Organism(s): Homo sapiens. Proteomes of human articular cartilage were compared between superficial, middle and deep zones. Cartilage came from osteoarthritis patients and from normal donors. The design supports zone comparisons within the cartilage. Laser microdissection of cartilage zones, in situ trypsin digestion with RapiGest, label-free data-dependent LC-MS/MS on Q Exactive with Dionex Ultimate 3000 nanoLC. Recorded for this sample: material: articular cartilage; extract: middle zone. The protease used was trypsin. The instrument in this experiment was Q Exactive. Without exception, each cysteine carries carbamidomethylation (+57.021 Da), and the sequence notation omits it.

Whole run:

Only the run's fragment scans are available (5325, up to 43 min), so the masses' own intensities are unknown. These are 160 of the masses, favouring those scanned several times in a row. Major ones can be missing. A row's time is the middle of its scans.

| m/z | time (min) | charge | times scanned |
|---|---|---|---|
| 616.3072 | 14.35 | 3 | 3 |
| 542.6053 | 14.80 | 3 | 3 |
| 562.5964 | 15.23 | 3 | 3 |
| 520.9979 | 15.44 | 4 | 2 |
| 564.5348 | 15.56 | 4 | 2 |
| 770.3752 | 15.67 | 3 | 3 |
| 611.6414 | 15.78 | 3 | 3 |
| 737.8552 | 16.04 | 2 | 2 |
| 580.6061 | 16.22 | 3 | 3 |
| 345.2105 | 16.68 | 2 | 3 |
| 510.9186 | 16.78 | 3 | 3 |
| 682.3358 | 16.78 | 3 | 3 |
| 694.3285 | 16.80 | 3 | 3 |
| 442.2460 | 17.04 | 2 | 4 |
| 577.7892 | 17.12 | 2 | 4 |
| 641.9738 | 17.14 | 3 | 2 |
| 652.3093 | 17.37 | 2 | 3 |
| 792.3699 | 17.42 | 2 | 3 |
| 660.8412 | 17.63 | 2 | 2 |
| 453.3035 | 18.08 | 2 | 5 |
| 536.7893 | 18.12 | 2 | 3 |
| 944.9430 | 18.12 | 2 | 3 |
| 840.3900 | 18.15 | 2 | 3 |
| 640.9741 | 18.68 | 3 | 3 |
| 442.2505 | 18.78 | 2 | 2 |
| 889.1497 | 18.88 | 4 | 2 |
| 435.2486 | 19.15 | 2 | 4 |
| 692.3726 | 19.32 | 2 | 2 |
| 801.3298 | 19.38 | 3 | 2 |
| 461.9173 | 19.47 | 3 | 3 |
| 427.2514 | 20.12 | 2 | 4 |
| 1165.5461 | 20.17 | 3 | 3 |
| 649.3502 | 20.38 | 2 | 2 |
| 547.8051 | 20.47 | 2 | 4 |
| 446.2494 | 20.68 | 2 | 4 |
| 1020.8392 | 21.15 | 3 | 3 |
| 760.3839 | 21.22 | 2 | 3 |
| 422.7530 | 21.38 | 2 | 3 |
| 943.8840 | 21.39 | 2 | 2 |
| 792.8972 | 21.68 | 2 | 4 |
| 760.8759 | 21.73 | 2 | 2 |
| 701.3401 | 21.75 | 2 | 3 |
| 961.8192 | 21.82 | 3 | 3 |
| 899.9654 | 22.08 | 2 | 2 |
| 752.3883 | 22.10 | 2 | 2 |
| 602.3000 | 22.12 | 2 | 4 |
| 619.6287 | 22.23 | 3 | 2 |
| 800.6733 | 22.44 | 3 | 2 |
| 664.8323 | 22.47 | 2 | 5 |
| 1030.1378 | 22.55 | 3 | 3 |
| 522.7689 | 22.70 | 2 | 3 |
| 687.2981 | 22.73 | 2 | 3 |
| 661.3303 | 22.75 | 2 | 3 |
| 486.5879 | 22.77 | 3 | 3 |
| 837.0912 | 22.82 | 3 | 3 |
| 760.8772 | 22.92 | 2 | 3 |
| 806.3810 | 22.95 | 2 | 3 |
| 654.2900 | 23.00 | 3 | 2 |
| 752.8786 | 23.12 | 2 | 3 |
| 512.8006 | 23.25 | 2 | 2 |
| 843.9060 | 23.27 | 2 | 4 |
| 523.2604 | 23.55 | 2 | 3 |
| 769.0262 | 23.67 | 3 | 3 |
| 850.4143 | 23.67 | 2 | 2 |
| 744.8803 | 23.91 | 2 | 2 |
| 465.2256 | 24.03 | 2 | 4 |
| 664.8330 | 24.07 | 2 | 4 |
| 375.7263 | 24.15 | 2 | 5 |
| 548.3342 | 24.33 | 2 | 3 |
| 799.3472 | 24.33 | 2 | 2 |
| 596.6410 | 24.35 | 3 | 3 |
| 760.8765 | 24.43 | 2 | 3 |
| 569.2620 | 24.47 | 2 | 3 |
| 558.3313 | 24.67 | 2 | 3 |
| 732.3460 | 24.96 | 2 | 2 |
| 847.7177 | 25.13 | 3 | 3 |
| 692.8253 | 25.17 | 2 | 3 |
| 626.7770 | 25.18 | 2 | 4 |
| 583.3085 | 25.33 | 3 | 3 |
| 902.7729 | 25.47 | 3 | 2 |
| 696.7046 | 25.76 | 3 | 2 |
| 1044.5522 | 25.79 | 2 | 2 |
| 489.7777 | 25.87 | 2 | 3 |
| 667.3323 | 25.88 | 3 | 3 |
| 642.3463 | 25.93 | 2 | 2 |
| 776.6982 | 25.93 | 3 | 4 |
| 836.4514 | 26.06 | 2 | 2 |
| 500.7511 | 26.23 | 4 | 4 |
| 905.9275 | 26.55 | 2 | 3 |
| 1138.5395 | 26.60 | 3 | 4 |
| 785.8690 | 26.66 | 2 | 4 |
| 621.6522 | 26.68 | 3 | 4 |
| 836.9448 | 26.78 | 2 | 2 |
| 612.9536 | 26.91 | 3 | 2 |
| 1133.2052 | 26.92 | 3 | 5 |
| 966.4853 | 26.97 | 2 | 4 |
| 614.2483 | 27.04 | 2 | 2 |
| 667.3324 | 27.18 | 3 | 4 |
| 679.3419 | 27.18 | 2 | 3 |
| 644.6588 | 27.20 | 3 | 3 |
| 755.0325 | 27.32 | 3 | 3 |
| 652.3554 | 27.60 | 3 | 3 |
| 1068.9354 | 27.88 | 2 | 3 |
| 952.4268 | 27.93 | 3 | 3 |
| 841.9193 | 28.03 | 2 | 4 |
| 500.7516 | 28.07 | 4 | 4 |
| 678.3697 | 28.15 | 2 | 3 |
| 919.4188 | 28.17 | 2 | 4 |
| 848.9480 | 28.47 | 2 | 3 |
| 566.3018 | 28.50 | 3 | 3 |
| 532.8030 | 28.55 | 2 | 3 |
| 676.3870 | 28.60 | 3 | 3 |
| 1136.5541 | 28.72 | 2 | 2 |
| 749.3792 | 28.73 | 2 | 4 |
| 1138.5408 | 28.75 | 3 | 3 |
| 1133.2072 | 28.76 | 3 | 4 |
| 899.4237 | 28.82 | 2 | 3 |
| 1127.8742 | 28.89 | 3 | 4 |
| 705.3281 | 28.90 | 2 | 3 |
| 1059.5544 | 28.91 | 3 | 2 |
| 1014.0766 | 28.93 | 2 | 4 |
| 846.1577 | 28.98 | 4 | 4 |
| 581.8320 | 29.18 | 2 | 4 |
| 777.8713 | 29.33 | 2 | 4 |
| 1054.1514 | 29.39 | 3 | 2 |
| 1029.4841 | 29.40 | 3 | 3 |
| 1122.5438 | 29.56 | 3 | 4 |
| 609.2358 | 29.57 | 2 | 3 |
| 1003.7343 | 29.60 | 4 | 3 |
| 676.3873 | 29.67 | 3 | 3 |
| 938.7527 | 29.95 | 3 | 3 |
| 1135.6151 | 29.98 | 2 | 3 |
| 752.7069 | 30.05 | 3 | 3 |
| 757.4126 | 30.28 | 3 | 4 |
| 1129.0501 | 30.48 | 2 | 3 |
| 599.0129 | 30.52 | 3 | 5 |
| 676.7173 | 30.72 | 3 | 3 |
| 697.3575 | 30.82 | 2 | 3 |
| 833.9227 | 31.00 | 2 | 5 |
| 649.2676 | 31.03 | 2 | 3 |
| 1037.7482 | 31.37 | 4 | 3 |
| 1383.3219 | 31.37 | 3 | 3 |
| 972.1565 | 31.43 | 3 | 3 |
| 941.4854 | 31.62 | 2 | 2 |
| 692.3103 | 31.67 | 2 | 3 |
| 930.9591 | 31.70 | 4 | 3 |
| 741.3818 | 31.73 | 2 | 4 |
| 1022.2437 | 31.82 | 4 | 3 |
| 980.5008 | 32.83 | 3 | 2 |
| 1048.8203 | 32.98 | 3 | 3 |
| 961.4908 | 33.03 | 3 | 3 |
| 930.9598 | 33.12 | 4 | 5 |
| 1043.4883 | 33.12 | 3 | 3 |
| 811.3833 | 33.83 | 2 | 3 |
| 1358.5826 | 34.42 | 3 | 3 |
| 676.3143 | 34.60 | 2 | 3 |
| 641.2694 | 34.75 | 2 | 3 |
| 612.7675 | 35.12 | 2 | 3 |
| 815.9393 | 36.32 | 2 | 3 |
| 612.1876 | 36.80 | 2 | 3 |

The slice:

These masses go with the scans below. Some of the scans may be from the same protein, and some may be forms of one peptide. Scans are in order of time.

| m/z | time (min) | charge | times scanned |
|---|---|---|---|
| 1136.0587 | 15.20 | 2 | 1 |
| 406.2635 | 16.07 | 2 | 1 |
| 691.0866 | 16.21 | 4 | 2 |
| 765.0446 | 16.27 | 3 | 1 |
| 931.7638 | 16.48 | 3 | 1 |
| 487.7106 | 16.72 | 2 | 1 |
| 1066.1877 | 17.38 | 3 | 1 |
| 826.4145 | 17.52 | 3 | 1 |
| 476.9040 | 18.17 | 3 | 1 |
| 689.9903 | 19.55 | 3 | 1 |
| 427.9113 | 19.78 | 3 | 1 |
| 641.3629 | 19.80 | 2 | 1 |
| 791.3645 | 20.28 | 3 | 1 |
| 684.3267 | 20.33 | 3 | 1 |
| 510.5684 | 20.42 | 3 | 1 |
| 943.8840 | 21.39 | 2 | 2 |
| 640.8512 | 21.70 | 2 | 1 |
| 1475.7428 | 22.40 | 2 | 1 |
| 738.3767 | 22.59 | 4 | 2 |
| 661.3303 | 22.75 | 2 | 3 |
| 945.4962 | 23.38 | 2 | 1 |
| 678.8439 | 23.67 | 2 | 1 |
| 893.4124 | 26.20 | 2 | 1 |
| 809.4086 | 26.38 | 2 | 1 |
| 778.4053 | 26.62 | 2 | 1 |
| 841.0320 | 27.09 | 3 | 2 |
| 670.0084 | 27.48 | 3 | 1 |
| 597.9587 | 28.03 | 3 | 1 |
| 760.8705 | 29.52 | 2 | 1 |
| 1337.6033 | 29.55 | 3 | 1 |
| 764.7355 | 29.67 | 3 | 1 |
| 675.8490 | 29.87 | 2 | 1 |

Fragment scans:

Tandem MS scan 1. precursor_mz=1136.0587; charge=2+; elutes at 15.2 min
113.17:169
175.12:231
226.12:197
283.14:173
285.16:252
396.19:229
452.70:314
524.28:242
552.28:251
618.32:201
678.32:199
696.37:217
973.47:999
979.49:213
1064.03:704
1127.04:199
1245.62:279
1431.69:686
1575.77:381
Sequence: unknown

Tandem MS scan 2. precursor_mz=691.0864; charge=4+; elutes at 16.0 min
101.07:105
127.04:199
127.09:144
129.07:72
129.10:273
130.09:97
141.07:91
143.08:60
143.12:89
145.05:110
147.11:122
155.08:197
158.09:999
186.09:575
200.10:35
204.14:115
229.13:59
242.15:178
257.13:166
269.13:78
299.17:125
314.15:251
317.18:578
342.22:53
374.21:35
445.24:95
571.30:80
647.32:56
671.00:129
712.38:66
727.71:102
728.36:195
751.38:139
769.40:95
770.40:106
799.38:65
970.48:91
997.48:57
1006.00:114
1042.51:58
Sequence: GQQGSAGSM(+15.99)GPRGPP(+15.99)GDVGLP(+15.99)GEHGIP(+15.99)GK
Confidence in the match: 0.15
Not ruled out: GQQGSAGSMGP(+15.99)RGPP(+15.99)GDVGLP(+15.99)GEHGIP(+15.99)GK (prob. 0.10); GQQGSAGSMGPRGP(+15.99)P(+15.99)GDVGLP(+15.99)GEHGIP(+15.99)GK (prob. 0.10); anything else (prob. 0.65)
Annotated peaks for the leading candidate: Imm-Q 101.07, internal-GP-CO 127.09, internal-AG 129.07, y1-H2O 129.10, y1-NH3 130.09, y1 147.11, internal-GP 155.08, a2 158.09, b2 186.09, y2 204.14, internal-QQ-CO 229.13, internal-QQ 257.13, y3-H2O 299.17, b3 314.15, y3 317.18

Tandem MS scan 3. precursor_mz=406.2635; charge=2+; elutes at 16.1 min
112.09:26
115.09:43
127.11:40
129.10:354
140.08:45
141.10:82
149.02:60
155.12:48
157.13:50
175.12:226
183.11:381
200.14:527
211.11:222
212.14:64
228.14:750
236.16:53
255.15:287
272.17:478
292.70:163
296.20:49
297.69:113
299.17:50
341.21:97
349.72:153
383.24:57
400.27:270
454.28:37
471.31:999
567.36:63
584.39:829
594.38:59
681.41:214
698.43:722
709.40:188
Sequence: INLAKPR
Confidence in the match: 0.99
Not ruled out: n/a
Annotated peaks: Imm-R-NH3 112.09, y1 175.12, a2 200.14, b2-NH3 211.11, b2 228.14, y4²⁺ 236.16, y2-NH3 255.15, y2 272.17, y5²⁺ 292.70, internal-NLA 299.17, y6-NH3²⁺ 341.21, y6²⁺ 349.72, y3-NH3 383.24, y3 400.27, y4-NH3 454.28, y4 471.31, y5-NH3 567.36, y5 584.39, y6-NH3 681.41, y6 698.43

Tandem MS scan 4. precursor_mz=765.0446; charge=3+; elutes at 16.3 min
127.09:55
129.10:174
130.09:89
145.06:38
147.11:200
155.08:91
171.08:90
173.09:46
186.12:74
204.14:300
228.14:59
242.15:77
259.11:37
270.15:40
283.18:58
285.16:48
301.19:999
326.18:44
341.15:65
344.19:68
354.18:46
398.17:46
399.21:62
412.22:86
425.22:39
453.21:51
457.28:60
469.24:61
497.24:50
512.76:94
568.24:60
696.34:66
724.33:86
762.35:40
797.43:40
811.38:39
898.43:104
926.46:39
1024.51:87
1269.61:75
Sequence: GGLGSP(+15.99)GP(+15.99)KGDKGEP(+15.99)GGPGADGVPGK
Confidence in the match: 0.25
Not ruled out: anything else (prob. 0.75)
Annotated peaks: internal-GP-CO 127.09, y1-H2O 129.10, y1-NH3 130.09, internal-GS 145.06, y1 147.11, internal-GP 155.08, internal-P(+15.99)G 171.08, y2-H2O 186.12, y2 204.14, b3 228.14, internal-P(+15.99)K 242.15, y3-H2O 283.18, b4 285.16, y3 301.19, internal-PGAD 341.15, b5-H2O 354.18, internal-PGADG 398.17, y9²⁺ 399.21, internal-P(+15.99)GP(+15.99)K 412.22, internal-P(+15.99)GGPGA 453.21, y5 457.28, internal-P(+15.99)GP(+15.99)KG 469.24, internal-PGADGV 497.24, y12²⁺ 512.76, y9 797.43, y12 1024.51, b14 1269.61

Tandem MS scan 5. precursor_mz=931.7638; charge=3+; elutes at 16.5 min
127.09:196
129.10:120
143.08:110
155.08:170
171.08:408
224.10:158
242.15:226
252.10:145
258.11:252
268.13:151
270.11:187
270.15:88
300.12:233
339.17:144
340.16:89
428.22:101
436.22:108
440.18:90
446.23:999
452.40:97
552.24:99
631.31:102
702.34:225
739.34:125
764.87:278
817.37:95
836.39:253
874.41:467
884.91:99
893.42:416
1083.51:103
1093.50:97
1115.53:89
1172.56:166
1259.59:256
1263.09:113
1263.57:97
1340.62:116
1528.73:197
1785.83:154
Sequence: DGPP(+15.99)GPAGNTGAP(+15.99)GSP(+15.99)GVSGP(+15.99)KGDAGQP(+15.99)GEK
Confidence in the match: 0.40
Not ruled out: anything else (prob. 0.60)
Annotated peaks: internal-GP-CO 127.09, y1-H2O 129.10, internal-P(+15.99)G-CO 143.08, internal-GP 155.08, internal-P(+15.99)G 171.08, internal-P(+15.99)K 242.15, b3-H2O 252.10, internal-P(+15.99)GS 258.11, internal-GPP(+15.99) 268.13, b3 270.11, internal-P(+15.99)GV 270.15, internal-P(+15.99)GE 300.12, internal-P(+15.99)GPA 339.17, internal-PAGN 340.16, y4-H2O 428.22, internal-PP(+15.99)GPA 436.22, b5 440.18, y4 446.23, y6 631.31, y7 702.34, y16²⁺ 764.87, y8 817.37, y29³⁺ 874.41, y19-NH3²⁺ 884.91, y19²⁺ 893.42, y24²⁺ 1093.50, y11 1115.53, y12 1172.56, y13 1259.59, y16 1528.73, y19 1785.83

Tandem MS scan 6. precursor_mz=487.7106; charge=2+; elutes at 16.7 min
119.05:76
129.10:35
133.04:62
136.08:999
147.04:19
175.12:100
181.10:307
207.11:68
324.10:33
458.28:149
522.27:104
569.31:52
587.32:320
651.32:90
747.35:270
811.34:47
Sequence: YCESIM(+15.99)R
Confidence in the match: 0.99
Not ruled out: n/a
Annotated peaks: Imm-C(cam) 133.04, Imm-Y 136.08, y1 175.12, b2 324.10, y4-CH4SO 458.28, y4 522.27, y5-CH4SO 587.32, y5 651.32, y6-CH4SO 747.35, y6 811.34

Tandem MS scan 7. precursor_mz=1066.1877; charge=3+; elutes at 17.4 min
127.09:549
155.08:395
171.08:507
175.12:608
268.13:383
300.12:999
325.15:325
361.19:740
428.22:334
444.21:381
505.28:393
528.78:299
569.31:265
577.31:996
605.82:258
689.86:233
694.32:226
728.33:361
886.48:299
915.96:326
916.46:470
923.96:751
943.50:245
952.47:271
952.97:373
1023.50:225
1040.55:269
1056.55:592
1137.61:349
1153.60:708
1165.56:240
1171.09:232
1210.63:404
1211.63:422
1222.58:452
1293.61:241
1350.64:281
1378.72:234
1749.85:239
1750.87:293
Sequence: GAP(+15.99)GEKGEGGPP(+15.99)GVAGPP(+15.99)GGSGPAGPP(+15.99)GP(+15.99)QGVKGER
Confidence in the match: 0.35
Not ruled out: anything else (prob. 0.65)
Annotated peaks: internal-GP-CO 127.09, internal-GP 155.08, internal-P(+15.99)G 171.08, y1 175.12, internal-GPP(+15.99) 268.13, internal-P(+15.99)GE 300.12, internal-GGPP(+15.99) 325.15, y3 361.19, internal-P(+15.99)GEK 428.22, internal-EKGE 444.21, y10²⁺ 528.78, y11²⁺ 577.31, y12²⁺ 605.82, y14²⁺ 689.86, y8 886.48, y20²⁺ 923.96, y9 943.50, y21²⁺ 952.47, y21²⁺ isotope 952.97, y34³⁺ 1023.50, y10 1056.55, y11 1153.60, y26²⁺ 1171.09, y12 1210.63, y12 isotope 1211.63, b14 1222.58, b15 1293.61, b16 1350.64, y14 1378.72, y19 1749.85, y19 isotope 1750.87

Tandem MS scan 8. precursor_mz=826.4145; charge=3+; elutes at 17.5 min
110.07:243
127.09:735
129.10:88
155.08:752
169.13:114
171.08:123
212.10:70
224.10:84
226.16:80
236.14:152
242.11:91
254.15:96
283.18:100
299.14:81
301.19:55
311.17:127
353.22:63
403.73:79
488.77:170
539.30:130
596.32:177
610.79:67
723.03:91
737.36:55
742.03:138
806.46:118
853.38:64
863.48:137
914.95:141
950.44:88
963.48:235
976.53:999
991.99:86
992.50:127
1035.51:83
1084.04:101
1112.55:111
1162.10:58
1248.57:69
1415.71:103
Sequence: GPVGPSGPP(+15.99)GKDGTSGHP(+15.99)GPIGPP(+15.99)GPR
Confidence in the match: 0.65
Not ruled out: anything else (prob. 0.35)
Annotated peaks: Imm-H 110.07, a2 127.09, b2 155.08, internal-P(+15.99)G 171.08, internal-GPS-H2O 224.10, a3 226.16, b3-H2O 236.14, internal-GPS 242.11, b3 254.15, a4 283.18, internal-GPSG 299.14, b4 311.17, y8²⁺ 403.73, y10²⁺ 488.77, y5 539.30, y6 596.32, y24³⁺ 742.03, y8 806.46, y9 863.48, y19²⁺ 914.95, y20²⁺ 963.48, y10 976.53, y21²⁺ 991.99, y21²⁺ isotope 992.50, y22²⁺ 1035.51, y23²⁺ 1084.04, y24²⁺ 1112.55, y15 1415.71

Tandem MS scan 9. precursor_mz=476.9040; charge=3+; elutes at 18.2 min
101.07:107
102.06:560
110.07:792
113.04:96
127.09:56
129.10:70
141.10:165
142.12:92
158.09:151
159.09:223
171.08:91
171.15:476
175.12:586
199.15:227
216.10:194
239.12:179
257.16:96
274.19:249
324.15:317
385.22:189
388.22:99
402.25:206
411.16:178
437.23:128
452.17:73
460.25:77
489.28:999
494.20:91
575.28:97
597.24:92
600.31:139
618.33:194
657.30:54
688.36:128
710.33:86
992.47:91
Sequence: LWHTGDTESQVR
Confidence in the match: 0.99
Not ruled out: n/a
Annotated peaks: Imm-Q 101.07, Imm-E 102.06, Imm-H 110.07, y1-NH3 158.09, Imm-W 159.09, y1 175.12, internal-SQ 216.10, internal-HT 239.12, y2-NH3 257.16, y2 274.19, internal-WH 324.15, y3-NH3 385.22, y3 402.25, internal-HTGD 411.16, b3 437.23, y4 489.28, y5-H2O 600.31, y5 618.33, b6 710.33, y9 992.47

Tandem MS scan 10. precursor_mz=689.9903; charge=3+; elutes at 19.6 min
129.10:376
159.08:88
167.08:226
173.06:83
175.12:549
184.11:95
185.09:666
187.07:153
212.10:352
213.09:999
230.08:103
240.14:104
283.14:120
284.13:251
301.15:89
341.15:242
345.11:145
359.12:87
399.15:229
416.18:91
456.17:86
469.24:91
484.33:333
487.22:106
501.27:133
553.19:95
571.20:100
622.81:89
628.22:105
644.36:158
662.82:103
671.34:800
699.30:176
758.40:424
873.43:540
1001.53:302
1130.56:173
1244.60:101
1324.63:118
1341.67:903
Sequence: PDADGDGVPNEKDNCPLVR
Confidence in the match: 0.99
Not ruled out: n/a
Annotated peaks: internal-DA-CO 159.08, internal-DG 173.06, y1 175.12, internal-PN-CO 184.11, a2 185.09, internal-DA 187.07, internal-PN 212.10, b2 213.09, internal-DN 230.08, b3 284.13, internal-PNE 341.15, internal-DGDG 345.11, internal-DADG 359.12, b4 399.15, b5 456.17, internal-PNEK 469.24, y4 484.33, internal-NEKD 487.22, y8²⁺ 501.27, b6-H2O 553.19, b6 571.20, y10²⁺ 622.81, b7 628.22, y5 644.36, y11-NH3²⁺ 662.82, y11²⁺ 671.34, y6 758.40, y7 873.43, y8 1001.53, y9 1130.56, y10 1244.60, y11-NH3 1324.63, y11 1341.67

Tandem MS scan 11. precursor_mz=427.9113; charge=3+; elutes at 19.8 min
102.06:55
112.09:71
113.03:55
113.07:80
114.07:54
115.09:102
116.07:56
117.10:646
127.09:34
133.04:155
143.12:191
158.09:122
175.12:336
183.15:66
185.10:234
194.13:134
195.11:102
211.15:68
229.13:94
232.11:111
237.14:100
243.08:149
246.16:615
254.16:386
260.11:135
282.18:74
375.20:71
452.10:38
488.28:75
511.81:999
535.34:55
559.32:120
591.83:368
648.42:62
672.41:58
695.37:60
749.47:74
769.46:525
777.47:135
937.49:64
Sequence: VCPRPLALEAR
Confidence in the match: 0.99
Not ruled out: n/a
Annotated peaks: Imm-E 102.06, Imm-R-NH3 112.09, Imm-C(cam) 133.04, y1-NH3 158.09, y1 175.12, internal-PL-CO 183.15, internal-PL 211.15, y2-NH3 229.13, a2 232.11, y2 246.16, internal-PR 254.16, b2 260.11, internal-PLA 282.18, y3 375.20, y4 488.28, y9²⁺ 511.81, internal-PRPLA 535.34, y5 559.32, y10²⁺ 591.83, internal-PRPLAL 648.42, y6 672.41, y7 769.46

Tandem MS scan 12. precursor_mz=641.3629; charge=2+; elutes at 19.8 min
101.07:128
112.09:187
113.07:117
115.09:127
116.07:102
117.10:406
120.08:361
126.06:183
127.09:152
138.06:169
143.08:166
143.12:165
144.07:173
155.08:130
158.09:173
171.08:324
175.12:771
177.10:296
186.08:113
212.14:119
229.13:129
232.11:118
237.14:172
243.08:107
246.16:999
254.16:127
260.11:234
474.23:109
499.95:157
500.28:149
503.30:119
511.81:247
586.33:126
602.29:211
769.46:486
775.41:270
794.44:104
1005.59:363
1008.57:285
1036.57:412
The same neutral mass as scan 11, at another charge and at about the same time. The peaks in common include scan 11's b2, y1, y2, y7 and y9²⁺.
Sequence: VCPRPLALEAR
Confidence in the match: 0.99
Not ruled out: n/a
Annotated peaks: Imm-R-NH3 112.09, y1-NH3 158.09, y1 175.12, y2-NH3 229.13, a2 232.11, y2 246.16, internal-PR 254.16, b2 260.11, y9-NH3²⁺ 503.30, y9²⁺ 511.81, y7 769.46, b7 794.44, y9-NH3 1005.59, a9 1008.57, b9 1036.57

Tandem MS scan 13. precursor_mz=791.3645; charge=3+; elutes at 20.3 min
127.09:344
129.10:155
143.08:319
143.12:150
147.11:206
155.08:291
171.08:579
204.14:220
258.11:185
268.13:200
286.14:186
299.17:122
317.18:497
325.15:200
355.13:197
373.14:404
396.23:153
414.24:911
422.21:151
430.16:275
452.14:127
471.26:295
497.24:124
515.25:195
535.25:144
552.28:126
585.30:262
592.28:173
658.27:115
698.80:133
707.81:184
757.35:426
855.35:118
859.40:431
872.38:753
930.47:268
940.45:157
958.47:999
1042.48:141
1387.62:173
Sequence: GPP(+15.99)GPP(+15.99)GPP(+15.99)GVP(+15.99)GSDGIDGDNGPP(+15.99)GK
Confidence in the match: 0.60
Not ruled out: GP(+15.99)PGPP(+15.99)GPP(+15.99)GVP(+15.99)GSDGIDGDNGPP(+15.99)GK (prob. 0.05); anything else (prob. 0.35)
Annotated peaks for the leading candidate: a2 127.09, y1-H2O 129.10, internal-P(+15.99)G-CO 143.08, y1 147.11, b2 155.08, internal-P(+15.99)G 171.08, y2 204.14, internal-P(+15.99)GS 258.11, b3 268.13, internal-DGI 286.14, y3-H2O 299.17, y3 317.18, b4 325.15, internal-P(+15.99)GSD 373.14, y4-H2O 396.23, y4 414.24, b5 422.21, internal-P(+15.99)GSDG 430.16, y5 471.26, b6 535.25, y6 585.30, b7 592.28, y15-H2O²⁺ 698.80, y15²⁺ 707.81, y8 757.35, y9-NH3 855.35, b10 859.40, y9 872.38, a11 930.47, b11-H2O 940.45, b11 958.47, y11 1042.48, b16 1387.62

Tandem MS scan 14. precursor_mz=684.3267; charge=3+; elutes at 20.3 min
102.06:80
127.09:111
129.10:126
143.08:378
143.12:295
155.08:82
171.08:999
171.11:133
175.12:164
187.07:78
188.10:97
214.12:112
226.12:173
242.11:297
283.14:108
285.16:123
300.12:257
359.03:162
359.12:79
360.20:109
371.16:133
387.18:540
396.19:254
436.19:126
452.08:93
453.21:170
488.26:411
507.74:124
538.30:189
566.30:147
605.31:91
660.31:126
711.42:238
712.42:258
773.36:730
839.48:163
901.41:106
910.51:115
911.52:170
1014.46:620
Sequence: GLDGEP(+15.99)GPQGLP(+15.99)GAP(+15.99)GDQGQR
Confidence in the match: 0.35
Not ruled out: anything else (prob. 0.65)
Annotated peaks: Imm-E 102.06, a2 143.12, b2 171.11, y1 175.12, internal-P(+15.99)GA 242.11, internal-GPQ 283.14, internal-GEP(+15.99) 300.12, y3 360.20, y7²⁺ 387.18, internal-P(+15.99)GPQ 396.19, internal-P(+15.99)GPQG 453.21, y4 488.26, y10²⁺ 507.74, internal-P(+15.99)GPQGL 566.30, y6 660.31, y7 773.36, y9 901.41, y10 1014.46

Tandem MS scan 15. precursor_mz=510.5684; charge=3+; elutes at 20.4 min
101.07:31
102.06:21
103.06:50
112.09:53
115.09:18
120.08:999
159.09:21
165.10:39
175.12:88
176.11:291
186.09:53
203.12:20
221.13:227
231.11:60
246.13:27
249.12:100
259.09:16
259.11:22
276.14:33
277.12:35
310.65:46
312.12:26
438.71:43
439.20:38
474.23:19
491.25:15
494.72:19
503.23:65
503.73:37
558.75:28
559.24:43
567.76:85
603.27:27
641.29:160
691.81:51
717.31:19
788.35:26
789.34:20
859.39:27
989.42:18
Sequence: FTFQ(+0.98)EAANECRR
Confidence in the match: 0.85
Not ruled out: FTFQEAAN(+0.98)ECRR (prob. 0.10)
Annotated peaks for the leading candidate: Imm-E 102.06, Imm-R-NH3 112.09, Imm-F 120.08, y1 175.12, a2 221.13, b2-H2O 231.11, y3²⁺ 246.13, b2 249.12, internal-Q(+0.98)E 259.09, internal-FQ(+0.98) 277.12, y4²⁺ 310.65, y7²⁺ 438.71, y3-NH3 474.23, y3 491.25, y8-NH3²⁺ 494.72, y8²⁺ 503.23, y9-H2O²⁺ 558.75, y9-NH3²⁺ 559.24, y9²⁺ 567.76, y4-NH3 603.27, y10²⁺ 641.29, y11²⁺ 691.81, y5-NH3 717.31, y6-NH3 788.35, y7-NH3 859.39

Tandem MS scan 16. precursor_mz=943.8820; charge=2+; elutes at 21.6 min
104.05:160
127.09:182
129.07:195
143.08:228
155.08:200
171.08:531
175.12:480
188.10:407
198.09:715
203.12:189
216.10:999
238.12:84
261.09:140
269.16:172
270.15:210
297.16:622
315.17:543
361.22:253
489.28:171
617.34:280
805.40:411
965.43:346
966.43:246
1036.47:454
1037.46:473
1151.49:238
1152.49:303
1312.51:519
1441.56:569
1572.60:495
Sequence: unidentified

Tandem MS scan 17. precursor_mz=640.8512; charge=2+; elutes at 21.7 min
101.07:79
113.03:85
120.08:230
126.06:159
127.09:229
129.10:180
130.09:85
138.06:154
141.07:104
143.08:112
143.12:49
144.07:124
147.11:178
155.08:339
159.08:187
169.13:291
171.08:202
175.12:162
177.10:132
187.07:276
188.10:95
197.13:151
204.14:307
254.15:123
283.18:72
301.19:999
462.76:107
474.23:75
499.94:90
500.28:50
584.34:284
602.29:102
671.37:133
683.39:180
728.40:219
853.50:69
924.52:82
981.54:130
Sequence: GELGPVGSP(+15.99)GLPGK
Confidence in the match: 0.70
Not ruled out: anything else (prob. 0.30)
Annotated peaks: internal-GP-CO 127.09, y1-H2O 129.10, y1-NH3 130.09, internal-P(+15.99)G-CO 143.08, y1 147.11, internal-GP 155.08, a2 159.08, internal-PV-CO 169.13, internal-P(+15.99)G 171.08, b2 187.07, internal-PV 197.13, y2 204.14, internal-GPV 254.15, y3-H2O 283.18, y3 301.19, y10²⁺ 462.76, y6 584.34, y7 671.37, y8 728.40, y10 924.52, y11 981.54

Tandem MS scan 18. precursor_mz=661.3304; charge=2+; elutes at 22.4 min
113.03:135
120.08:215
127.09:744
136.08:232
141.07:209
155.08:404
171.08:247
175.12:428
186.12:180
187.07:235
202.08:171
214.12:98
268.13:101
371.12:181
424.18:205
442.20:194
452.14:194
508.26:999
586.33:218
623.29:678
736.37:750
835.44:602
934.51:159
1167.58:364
Sequence: ADSNVVLDTTMR
Confidence in the match: 0.99
Not ruled out: n/a
Annotated peaks: y1 175.12, internal-NV-CO 186.12, b2 187.07, internal-SN 202.08, internal-NV 214.12, b4-NH3 371.12, y4 508.26, y5 623.29, y6 736.37, y7 835.44, y8 934.51

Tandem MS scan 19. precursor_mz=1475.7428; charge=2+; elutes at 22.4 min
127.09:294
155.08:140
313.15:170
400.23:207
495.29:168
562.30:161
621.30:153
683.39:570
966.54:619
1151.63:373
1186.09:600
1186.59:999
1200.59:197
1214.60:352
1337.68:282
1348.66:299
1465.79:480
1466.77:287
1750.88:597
Sequence: GPTGPIGPP(+15.99)GPAGQP(+15.99)GDKGEGGAP(+15.99)GLP(+15.99)GIAGPR
Confidence in the match: 0.35
Not ruled out: anything else (prob. 0.65)
Annotated peaks: a2 127.09, b2 155.08, b4 313.15, y4 400.23, b7-H2O 562.30, y7 683.39, y10 966.54, y13 1151.63, y26²⁺ 1186.09, y26²⁺ isotope 1186.59, y27²⁺ 1214.60, y15 1337.68, y16 1465.79, y19 1750.88

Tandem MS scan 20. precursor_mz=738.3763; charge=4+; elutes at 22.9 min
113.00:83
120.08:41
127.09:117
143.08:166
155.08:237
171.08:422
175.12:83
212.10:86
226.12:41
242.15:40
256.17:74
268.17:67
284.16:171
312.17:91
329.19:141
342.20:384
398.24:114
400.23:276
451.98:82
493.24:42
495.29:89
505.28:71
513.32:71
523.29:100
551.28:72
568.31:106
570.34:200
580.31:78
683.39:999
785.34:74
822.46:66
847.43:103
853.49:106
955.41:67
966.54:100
Sequence: GPTGPIGPP(+15.99)GPAGQP(+15.99)GDKGEGGAP(+15.99)GLP(+15.99)GIAGPR
Confidence in the match: 0.35
Not ruled out: anything else (prob. 0.65)
Annotated peaks: a2 127.09, internal-P(+15.99)G-CO 143.08, b2 155.08, internal-P(+15.99)G 171.08, y1 175.12, internal-GPA 226.12, internal-GIA 242.15, internal-GPI 268.17, internal-P(+15.99)GL 284.16, y3-NH3 312.17, y3 329.19, y7²⁺ 342.20, y4 400.23, internal-PP(+15.99)GPAG 493.24, a6 495.29, b6-H2O 505.28, y5 513.32, b6 523.29, y6 570.34, b7 580.31, y7 683.39, b10 847.43, y9 853.49, y10 966.54

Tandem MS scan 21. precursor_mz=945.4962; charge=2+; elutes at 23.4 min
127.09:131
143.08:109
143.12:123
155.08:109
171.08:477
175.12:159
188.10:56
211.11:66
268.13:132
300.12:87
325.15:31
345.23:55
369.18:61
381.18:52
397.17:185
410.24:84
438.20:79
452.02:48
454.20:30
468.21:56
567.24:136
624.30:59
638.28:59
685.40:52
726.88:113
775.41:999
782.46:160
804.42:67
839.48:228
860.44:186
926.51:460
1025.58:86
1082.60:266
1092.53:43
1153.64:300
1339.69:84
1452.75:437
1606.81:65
Sequence: GLP(+15.99)GPP(+15.99)GEAGVSGPP(+15.99)GGIGLR
Confidence in the match: 0.75
Not ruled out: anything else (prob. 0.25)
Annotated peaks: internal-GP-CO 127.09, internal-P(+15.99)G-CO 143.08, a2 143.12, internal-GP 155.08, internal-P(+15.99)G 171.08, y1 175.12, internal-PP(+15.99) 211.11, internal-P(+15.99)GP 268.13, internal-P(+15.99)GE 300.12, internal-GPP(+15.99)G 325.15, y3 345.23, internal-P(+15.99)GPP(+15.99) 381.18, internal-PP(+15.99)GE 397.17, internal-P(+15.99)GPP(+15.99)G 438.20, internal-PP(+15.99)GEA 468.21, internal-P(+15.99)GPP(+15.99)GE 567.24, y7 685.40, y16²⁺ 726.88, y17²⁺ 775.41, y8 782.46, y9 839.48, y19²⁺ 860.44, y10 926.51, y11 1025.58, y12 1082.60, y13 1153.64, y15 1339.69, y16 1452.75, y18 1606.81

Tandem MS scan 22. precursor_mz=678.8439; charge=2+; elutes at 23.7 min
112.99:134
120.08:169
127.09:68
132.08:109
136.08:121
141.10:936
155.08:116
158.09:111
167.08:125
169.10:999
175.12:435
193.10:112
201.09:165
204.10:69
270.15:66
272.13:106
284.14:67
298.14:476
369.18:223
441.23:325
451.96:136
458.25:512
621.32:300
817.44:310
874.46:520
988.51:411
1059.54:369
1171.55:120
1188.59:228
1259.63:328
Sequence: PAEANGPVYPWR
Confidence in the match: 0.99
Not ruled out: n/a
Annotated peaks: internal-GP-CO 127.09, Imm-Y 136.08, a2 141.10, internal-GP 155.08, y1-NH3 158.09, b2 169.10, y1 175.12, internal-AE 201.09, a3 270.15, internal-AEA 272.13, internal-PW 284.14, b3 298.14, b4 369.18, y3-NH3 441.23, y3 458.25, y4 621.32, y6 817.44, y7 874.46, y8 988.51, y9 1059.54, y10-NH3 1171.55, y10 1188.59, y11 1259.63

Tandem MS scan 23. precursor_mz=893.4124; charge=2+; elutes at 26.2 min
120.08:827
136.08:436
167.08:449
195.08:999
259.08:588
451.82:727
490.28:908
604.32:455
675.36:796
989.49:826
Sequence: QM(+15.99)EQTYWQANPFRA
Confidence in the match: 0.90
Not ruled out: n/a
Annotated peaks: Imm-F 120.08, Imm-Y 136.08, b2-NH3 259.08, y4 490.28, y5 604.32, y6 675.36, y8 989.49

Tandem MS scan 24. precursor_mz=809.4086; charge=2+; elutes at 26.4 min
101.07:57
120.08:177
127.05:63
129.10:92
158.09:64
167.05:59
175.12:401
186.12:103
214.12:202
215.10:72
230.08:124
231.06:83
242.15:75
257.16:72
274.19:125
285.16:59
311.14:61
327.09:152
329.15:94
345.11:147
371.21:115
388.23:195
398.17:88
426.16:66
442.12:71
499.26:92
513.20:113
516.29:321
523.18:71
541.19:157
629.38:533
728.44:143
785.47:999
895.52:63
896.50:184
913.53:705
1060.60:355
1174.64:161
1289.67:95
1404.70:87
Sequence: GGVN(+0.98)DNFQGVLQNVR
Confidence in the match: 0.99
Not ruled out: n/a
Annotated peaks: Imm-Q 101.07, Imm-F 120.08, y1-NH3 158.09, y1 175.12, a3 186.12, b3 214.12, internal-VN(+0.98) 215.10, internal-DN 230.08, internal-N(+0.98)D 231.06, internal-LQ 242.15, y2-NH3 257.16, y2 274.19, internal-QGV 285.16, b4-H2O 311.14, b4 329.15, internal-N(+0.98)DN 345.11, y3-NH3 371.21, y3 388.23, b5-H2O 426.16, y4-NH3 499.26, y4 516.29, b6-NH3 541.19, y5 629.38, y6 728.44, y7 785.47, y8-NH3 896.50, y8 913.53, y9 1060.60, y10 1174.64, y11 1289.67, y12 1404.70

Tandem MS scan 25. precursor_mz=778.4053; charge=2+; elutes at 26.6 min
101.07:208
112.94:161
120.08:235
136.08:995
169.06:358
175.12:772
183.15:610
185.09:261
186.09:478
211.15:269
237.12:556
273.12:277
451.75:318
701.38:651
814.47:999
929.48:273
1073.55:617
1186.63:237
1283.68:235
Sequence: GQSPLGSDLGPQMLR
Confidence in the match: 0.99
Not ruled out: n/a
Annotated peaks: Imm-Q 101.07, b2-NH3 169.06, y1 175.12, internal-PL-CO 183.15, internal-SP 185.09, b2 186.09, internal-PL 211.15, b3 273.12, y6 701.38, y7 814.47, y8 929.48, y10 1073.55, y11 1186.63, y12 1283.68

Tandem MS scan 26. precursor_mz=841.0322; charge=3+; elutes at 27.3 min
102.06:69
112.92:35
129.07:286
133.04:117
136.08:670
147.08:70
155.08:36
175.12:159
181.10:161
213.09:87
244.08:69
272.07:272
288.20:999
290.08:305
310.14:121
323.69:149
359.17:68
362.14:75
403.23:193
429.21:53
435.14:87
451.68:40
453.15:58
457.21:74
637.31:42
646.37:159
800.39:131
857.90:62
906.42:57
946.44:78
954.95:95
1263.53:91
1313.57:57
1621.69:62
Sequence: ECYCPPDFPSALYCDSRN(+0.98)LR
Confidence in the match: 0.99
Not ruled out: n/a
Annotated peaks: a1 102.06, Imm-C(cam) 133.04, Imm-Y 136.08, y1 175.12, internal-PD 213.09, b2-H2O 272.07, y2 288.20, b2 290.08, internal-PPD 310.14, y5²⁺ 323.69, internal-DSR 359.17, y3 403.23, b3-H2O 435.14, b3 453.15, internal-PPDF 457.21, y5 646.37, y13²⁺ 800.39, y14²⁺ 857.90, y15²⁺ 906.42, y16-NH3²⁺ 946.44, y16²⁺ 954.95

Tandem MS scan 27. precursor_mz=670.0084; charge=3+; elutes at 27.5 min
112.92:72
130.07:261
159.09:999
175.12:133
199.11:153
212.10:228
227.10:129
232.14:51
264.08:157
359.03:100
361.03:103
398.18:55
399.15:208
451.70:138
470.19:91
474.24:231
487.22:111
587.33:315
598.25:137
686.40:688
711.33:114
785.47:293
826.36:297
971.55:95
Sequence: PEGDAQIDPNWVVLNQGR
Confidence in the match: 0.99
Not ruled out: n/a
Annotated peaks: Imm-W 159.09, y1 175.12, a2 199.11, internal-PN 212.10, b2 227.10, y2 232.14, internal-PNW 398.18, b4 399.15, b5 470.19, y4 474.24, y5 587.33, b6 598.25, y6 686.40, b7 711.33, y7 785.47, b8 826.36, y8 971.55

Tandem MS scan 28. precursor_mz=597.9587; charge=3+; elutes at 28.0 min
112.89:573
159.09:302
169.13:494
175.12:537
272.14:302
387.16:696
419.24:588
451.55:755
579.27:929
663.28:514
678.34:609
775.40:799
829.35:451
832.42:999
Sequence: DRDFEPSLGPVCPFR
Confidence in the match: 0.99
Not ruled out: n/a
Annotated peaks: y1 175.12, b2 272.14, b3 387.16, y3 419.24, y4 579.27, b5 663.28, y5 678.34, y6 775.40, b7-H2O 829.35, y7 832.42

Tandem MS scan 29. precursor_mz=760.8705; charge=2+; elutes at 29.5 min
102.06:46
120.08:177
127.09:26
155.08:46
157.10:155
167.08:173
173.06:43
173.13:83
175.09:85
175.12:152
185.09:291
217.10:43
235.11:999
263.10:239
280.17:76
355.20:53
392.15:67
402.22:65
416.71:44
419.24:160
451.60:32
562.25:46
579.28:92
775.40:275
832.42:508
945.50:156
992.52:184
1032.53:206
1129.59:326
Relative to scan 28, this peptide measures about 271.13 Da lighter. Recurring here: scan 28's y1, y3, y4, y6 and y7. Shifted by that mass: that scan's b5 to 392.15 (b3 here).
Sequence: DFEPSLGPVCPFR
Confidence in the match: 0.99
Not ruled out: n/a
Annotated peaks: Imm-E 102.06, Imm-F 120.08, internal-GP-CO 127.09, internal-GP 155.08, internal-PS-CO 157.10, internal-PS-H2O 167.08, y1 175.12, internal-PS 185.09, a2 235.11, b2 263.10, internal-PSLG 355.20, b3 392.15, y3-NH3 402.22, y7²⁺ 416.71, y3 419.24, y4-NH3 562.25, y4 579.28, y6 775.40, y7 832.42, y8 945.50, y9 1032.53, y10 1129.59

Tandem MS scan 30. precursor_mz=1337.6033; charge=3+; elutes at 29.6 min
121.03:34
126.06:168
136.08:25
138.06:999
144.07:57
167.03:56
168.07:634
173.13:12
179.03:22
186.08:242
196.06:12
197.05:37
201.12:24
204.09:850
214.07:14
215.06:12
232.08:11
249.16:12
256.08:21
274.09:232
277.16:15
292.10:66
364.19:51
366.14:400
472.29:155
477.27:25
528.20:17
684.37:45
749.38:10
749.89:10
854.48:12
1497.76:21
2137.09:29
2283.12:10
Sequence: unknown

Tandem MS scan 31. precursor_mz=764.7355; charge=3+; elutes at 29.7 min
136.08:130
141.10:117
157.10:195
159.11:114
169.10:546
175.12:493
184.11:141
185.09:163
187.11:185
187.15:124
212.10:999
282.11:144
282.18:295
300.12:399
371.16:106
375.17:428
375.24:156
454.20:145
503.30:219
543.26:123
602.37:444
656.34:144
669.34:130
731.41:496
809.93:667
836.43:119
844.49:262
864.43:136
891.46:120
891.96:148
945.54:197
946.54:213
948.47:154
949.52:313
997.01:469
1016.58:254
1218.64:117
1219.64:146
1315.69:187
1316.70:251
Sequence: unknown

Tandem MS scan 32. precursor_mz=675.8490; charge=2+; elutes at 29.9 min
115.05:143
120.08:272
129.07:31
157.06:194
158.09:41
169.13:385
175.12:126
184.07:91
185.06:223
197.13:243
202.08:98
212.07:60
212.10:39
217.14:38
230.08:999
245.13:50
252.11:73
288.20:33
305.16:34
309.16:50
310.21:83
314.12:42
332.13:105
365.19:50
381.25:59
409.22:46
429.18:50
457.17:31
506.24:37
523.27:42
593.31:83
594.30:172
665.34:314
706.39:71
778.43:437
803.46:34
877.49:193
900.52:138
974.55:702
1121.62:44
Sequence: NN(+0.98)FPVLAANSFR
Confidence in the match: 0.85
Not ruled out: N(+0.98)NFPVLAANSFR (prob. 0.15)
Annotated peaks for the leading candidate: Imm-F 120.08, y1-NH3 158.09, internal-PV-CO 169.13, y1 175.12, internal-PV 197.13, a2 202.08, b2-H2O 212.07, internal-FP-CO 217.14, b2 230.08, internal-FP 245.13, y2-NH3 305.16, internal-PVL 310.21, internal-PVLA 381.25, y3 409.22, b4-NH3 457.17, y4-NH3 506.24, y4 523.27, y5 594.30, y6 665.34, y7 778.43, y8 877.49, y9 974.55, y10 1121.62

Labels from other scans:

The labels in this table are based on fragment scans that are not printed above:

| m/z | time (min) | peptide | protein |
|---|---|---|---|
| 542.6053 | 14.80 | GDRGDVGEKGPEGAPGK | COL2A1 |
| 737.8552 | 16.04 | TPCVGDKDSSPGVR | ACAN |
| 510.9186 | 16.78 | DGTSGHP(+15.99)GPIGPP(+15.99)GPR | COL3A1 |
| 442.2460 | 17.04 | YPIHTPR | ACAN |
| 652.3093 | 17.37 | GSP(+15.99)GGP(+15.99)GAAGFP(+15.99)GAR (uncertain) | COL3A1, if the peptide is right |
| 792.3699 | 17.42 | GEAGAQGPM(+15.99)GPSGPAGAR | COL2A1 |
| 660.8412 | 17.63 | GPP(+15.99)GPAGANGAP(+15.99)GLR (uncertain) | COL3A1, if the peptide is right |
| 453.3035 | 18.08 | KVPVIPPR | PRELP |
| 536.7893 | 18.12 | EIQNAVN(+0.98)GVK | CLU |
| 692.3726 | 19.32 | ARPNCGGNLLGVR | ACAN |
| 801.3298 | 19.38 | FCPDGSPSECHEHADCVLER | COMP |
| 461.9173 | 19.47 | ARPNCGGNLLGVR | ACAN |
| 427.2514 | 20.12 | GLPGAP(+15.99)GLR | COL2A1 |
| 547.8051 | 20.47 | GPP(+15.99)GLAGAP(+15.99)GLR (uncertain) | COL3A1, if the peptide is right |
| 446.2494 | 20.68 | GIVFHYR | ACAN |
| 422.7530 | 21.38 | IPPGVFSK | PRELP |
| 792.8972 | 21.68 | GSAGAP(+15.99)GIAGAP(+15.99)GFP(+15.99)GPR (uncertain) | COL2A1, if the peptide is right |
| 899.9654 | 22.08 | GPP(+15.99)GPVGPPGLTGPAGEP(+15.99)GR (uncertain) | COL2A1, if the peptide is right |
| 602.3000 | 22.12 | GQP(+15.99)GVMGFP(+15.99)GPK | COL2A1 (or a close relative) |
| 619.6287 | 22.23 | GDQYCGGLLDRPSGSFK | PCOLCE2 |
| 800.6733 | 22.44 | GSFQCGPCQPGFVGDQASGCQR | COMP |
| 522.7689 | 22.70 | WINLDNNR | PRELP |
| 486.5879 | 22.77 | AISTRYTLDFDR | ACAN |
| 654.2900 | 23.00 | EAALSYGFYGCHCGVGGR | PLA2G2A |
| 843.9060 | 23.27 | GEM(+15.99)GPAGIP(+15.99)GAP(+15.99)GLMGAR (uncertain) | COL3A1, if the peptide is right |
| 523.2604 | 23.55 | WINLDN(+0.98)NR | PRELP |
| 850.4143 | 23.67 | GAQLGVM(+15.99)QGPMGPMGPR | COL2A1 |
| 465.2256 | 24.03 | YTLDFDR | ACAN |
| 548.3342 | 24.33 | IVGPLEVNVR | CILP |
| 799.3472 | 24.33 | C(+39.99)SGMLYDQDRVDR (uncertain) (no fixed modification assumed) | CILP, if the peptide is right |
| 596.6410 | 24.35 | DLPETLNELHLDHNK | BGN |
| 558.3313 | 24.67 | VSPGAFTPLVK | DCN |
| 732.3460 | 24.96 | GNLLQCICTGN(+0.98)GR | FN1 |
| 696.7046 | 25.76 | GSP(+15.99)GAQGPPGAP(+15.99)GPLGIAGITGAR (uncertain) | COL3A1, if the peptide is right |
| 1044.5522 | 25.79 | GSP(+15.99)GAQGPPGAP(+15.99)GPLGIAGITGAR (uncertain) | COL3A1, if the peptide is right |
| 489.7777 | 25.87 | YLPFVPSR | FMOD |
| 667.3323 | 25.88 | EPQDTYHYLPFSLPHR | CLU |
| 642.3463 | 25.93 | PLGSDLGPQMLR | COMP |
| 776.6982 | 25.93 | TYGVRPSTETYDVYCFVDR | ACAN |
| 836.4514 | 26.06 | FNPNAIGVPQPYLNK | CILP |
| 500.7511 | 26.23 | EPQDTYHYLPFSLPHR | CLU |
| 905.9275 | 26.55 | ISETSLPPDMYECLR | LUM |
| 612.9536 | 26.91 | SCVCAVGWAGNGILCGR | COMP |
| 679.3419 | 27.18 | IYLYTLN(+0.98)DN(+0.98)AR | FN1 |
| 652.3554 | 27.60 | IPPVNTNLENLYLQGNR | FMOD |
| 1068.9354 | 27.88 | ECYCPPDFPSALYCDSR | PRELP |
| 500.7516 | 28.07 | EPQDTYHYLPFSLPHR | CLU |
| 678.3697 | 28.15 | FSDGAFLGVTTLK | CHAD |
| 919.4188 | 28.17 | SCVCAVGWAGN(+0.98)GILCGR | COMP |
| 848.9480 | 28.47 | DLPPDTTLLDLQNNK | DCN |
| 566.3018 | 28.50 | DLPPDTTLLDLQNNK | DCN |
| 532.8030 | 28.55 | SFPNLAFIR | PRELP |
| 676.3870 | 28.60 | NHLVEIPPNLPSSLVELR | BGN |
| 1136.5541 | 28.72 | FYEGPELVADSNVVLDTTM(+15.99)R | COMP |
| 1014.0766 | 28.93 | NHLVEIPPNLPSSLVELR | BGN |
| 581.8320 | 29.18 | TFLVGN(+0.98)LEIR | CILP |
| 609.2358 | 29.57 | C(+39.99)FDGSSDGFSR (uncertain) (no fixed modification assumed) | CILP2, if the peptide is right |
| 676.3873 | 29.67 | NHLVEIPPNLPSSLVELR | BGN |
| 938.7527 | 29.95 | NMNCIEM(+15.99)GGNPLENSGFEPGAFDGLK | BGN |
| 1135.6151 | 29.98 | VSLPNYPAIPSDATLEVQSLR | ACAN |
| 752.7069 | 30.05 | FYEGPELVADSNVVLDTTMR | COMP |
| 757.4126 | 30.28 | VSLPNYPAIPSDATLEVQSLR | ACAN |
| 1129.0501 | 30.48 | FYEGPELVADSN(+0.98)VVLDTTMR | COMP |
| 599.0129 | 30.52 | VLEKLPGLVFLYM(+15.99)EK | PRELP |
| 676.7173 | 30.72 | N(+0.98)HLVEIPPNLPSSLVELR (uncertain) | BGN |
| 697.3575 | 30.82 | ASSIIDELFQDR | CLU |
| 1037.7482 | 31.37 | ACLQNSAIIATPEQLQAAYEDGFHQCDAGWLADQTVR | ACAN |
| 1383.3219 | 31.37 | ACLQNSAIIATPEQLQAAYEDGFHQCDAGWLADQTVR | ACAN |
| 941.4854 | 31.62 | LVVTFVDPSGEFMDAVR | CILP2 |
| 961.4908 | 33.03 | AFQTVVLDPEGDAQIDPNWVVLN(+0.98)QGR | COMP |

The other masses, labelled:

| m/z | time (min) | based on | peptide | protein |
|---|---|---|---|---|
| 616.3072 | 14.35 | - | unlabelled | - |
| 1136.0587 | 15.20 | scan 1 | unlabelled | - |
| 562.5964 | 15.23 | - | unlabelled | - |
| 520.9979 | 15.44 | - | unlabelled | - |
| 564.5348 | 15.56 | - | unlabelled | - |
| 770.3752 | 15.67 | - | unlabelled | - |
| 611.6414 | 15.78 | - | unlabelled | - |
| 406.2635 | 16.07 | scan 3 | INLAKPR | CILP2 |
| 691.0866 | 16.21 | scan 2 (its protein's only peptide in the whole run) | GQQGSAGSM(+15.99)GPRGPP(+15.99)GDVGLP(+15.99)GEHGIP(+15.99)GK (only a guess) | COL19A1, if the peptide is right (rests on one peptide) |
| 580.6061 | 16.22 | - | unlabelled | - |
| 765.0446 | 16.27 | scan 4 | GGLGSP(+15.99)GP(+15.99)KGDKGEP(+15.99)GGPGADGVPGK (only a guess) | COL3A1, if the peptide is right |
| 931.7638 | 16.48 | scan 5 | DGPP(+15.99)GPAGNTGAP(+15.99)GSP(+15.99)GVSGP(+15.99)KGDAGQP(+15.99)GEK (only a guess) | COL3A1, if the peptide is right |
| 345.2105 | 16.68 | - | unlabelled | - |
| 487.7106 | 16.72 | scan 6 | YCESIM(+15.99)R | ANG |
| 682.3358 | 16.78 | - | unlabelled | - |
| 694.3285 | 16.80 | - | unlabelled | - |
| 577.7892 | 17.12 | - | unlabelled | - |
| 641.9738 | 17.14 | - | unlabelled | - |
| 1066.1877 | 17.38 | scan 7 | GAP(+15.99)GEKGEGGPP(+15.99)GVAGPP(+15.99)GGSGPAGPP(+15.99)GP(+15.99)QGVKGER (only a guess) | COL3A1, if the peptide is right |
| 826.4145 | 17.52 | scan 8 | GPVGPSGPP(+15.99)GKDGTSGHP(+15.99)GPIGPP(+15.99)GPR (uncertain) | COL3A1, if the peptide is right |
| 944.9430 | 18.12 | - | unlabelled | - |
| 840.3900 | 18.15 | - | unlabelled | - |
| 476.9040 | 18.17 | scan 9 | LWHTGDTESQVR | COMP |
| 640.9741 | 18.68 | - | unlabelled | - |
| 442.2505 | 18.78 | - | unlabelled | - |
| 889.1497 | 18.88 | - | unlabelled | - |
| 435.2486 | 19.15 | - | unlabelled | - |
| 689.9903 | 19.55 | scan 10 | PDADGDGVPNEKDNCPLVR | COMP |
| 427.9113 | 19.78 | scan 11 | VCPRPLALEAR | CILP2 |
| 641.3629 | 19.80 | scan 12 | VCPRPLALEAR | CILP2 |
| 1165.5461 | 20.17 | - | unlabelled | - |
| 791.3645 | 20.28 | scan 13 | GPP(+15.99)GPP(+15.99)GPP(+15.99)GVP(+15.99)GSDGIDGDNGPP(+15.99)GK (uncertain) | COL9A2, if the peptide is right |
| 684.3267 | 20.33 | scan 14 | GLDGEP(+15.99)GPQGLP(+15.99)GAP(+15.99)GDQGQR (only a guess) | COL9A1, if the peptide is right |
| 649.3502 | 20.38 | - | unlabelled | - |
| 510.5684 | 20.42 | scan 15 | FTFQ(+0.98)EAANECRR (site uncertain) | ACAN |
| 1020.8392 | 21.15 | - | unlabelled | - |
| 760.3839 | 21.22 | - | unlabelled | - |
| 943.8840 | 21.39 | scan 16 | unlabelled | - |
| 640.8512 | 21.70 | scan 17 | GELGPVGSP(+15.99)GLPGK (uncertain) | COL9A1, if the peptide is right |
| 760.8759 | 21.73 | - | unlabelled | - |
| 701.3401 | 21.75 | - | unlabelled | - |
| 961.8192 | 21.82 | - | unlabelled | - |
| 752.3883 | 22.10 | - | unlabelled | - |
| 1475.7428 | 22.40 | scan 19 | GPTGPIGPP(+15.99)GPAGQP(+15.99)GDKGEGGAP(+15.99)GLP(+15.99)GIAGPR (only a guess) | COL3A1, if the peptide is right |
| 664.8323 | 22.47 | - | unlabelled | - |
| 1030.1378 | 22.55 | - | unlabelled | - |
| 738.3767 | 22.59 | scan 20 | GPTGPIGPP(+15.99)GPAGQP(+15.99)GDKGEGGAP(+15.99)GLP(+15.99)GIAGPR (only a guess) | COL3A1, if the peptide is right |
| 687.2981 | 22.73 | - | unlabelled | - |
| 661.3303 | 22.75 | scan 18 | ADSNVVLDTTMR | COMP |
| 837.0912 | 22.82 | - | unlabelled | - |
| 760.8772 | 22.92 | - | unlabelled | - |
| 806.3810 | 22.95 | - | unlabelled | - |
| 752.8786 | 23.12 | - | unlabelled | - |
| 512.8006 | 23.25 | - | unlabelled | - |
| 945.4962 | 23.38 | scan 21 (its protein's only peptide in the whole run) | GLP(+15.99)GPP(+15.99)GEAGVSGPP(+15.99)GGIGLR (uncertain) | COL9A3, if the peptide is right (rests on one peptide) |
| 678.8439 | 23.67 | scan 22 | PAEANGPVYPWR | CILP2 |
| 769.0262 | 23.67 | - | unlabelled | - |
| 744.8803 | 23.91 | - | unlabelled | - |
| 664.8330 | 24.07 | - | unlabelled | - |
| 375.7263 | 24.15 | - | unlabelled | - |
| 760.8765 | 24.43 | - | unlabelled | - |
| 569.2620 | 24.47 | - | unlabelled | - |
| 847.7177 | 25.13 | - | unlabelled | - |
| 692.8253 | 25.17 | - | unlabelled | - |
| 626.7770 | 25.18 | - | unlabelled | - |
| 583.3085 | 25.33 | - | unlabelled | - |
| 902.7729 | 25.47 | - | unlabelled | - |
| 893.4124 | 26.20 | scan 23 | QM(+15.99)EQTYWQANPFRA | COMP |
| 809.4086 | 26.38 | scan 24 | GGVN(+0.98)DNFQGVLQNVR | THBS1 |
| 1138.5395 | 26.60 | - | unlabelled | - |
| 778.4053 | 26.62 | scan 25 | GQSPLGSDLGPQMLR | COMP |
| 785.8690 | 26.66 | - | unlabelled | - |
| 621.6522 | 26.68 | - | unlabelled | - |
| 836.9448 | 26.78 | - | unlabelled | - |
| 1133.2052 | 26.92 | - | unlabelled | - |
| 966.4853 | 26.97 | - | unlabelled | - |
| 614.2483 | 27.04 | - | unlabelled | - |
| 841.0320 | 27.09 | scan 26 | ECYCPPDFPSALYCDSRN(+0.98)LR | PRELP |
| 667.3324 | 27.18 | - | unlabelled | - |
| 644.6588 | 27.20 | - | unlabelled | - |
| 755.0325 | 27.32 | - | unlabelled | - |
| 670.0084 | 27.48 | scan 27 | PEGDAQIDPNWVVLNQGR | COMP |
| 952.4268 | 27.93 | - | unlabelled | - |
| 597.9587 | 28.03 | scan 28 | DRDFEPSLGPVCPFR | DCN |
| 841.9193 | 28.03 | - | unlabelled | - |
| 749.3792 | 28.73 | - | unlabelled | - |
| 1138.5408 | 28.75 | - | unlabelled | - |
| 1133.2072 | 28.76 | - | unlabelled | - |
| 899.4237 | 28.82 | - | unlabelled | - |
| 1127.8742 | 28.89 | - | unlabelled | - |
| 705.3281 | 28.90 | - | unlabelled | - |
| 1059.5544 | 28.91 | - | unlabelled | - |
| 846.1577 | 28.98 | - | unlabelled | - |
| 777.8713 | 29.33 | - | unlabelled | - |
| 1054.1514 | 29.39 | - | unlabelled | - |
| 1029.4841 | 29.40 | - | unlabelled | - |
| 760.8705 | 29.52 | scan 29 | DFEPSLGPVCPFR | DCN |
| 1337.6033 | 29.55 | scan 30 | unlabelled | - |
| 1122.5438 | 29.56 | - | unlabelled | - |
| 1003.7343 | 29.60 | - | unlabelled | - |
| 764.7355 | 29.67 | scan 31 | unlabelled | - |
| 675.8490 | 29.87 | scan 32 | NN(+0.98)FPVLAANSFR (site uncertain) | CHAD |
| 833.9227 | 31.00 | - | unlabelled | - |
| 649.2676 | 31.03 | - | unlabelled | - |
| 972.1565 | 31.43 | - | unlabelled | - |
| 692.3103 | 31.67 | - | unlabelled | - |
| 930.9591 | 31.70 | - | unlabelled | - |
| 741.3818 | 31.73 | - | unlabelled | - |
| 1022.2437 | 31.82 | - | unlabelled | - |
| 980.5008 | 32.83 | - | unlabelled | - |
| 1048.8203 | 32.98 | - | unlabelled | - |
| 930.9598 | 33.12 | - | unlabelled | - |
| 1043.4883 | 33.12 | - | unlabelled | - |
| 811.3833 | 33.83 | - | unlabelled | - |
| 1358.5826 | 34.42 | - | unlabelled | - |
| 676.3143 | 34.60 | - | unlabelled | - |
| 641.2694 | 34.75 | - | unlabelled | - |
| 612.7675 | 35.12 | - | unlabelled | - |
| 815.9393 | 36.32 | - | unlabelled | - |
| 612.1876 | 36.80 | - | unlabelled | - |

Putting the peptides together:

- Scans 3, 11, 12 and 22: 3 peptides of Cartilage intermediate layer protein 2 (CILP2, Q8IUL8). These scans cover residues 89-99, 861-867 and 871-882 of its 1156 residues.
- Scans 9, 10, 18, 23, 25 and 27: 6 peptides of Cartilage oligomeric matrix protein (COMP, P49747). These scans cover residues 22-36, 314-332, 541-558, 616-629, 654-665 and 707-718 of its 757 residues.
- Scans 28 and 29: 2 peptides of Decorin (DCN, P07585). These scans cover residues 43-57 of its 359 residues.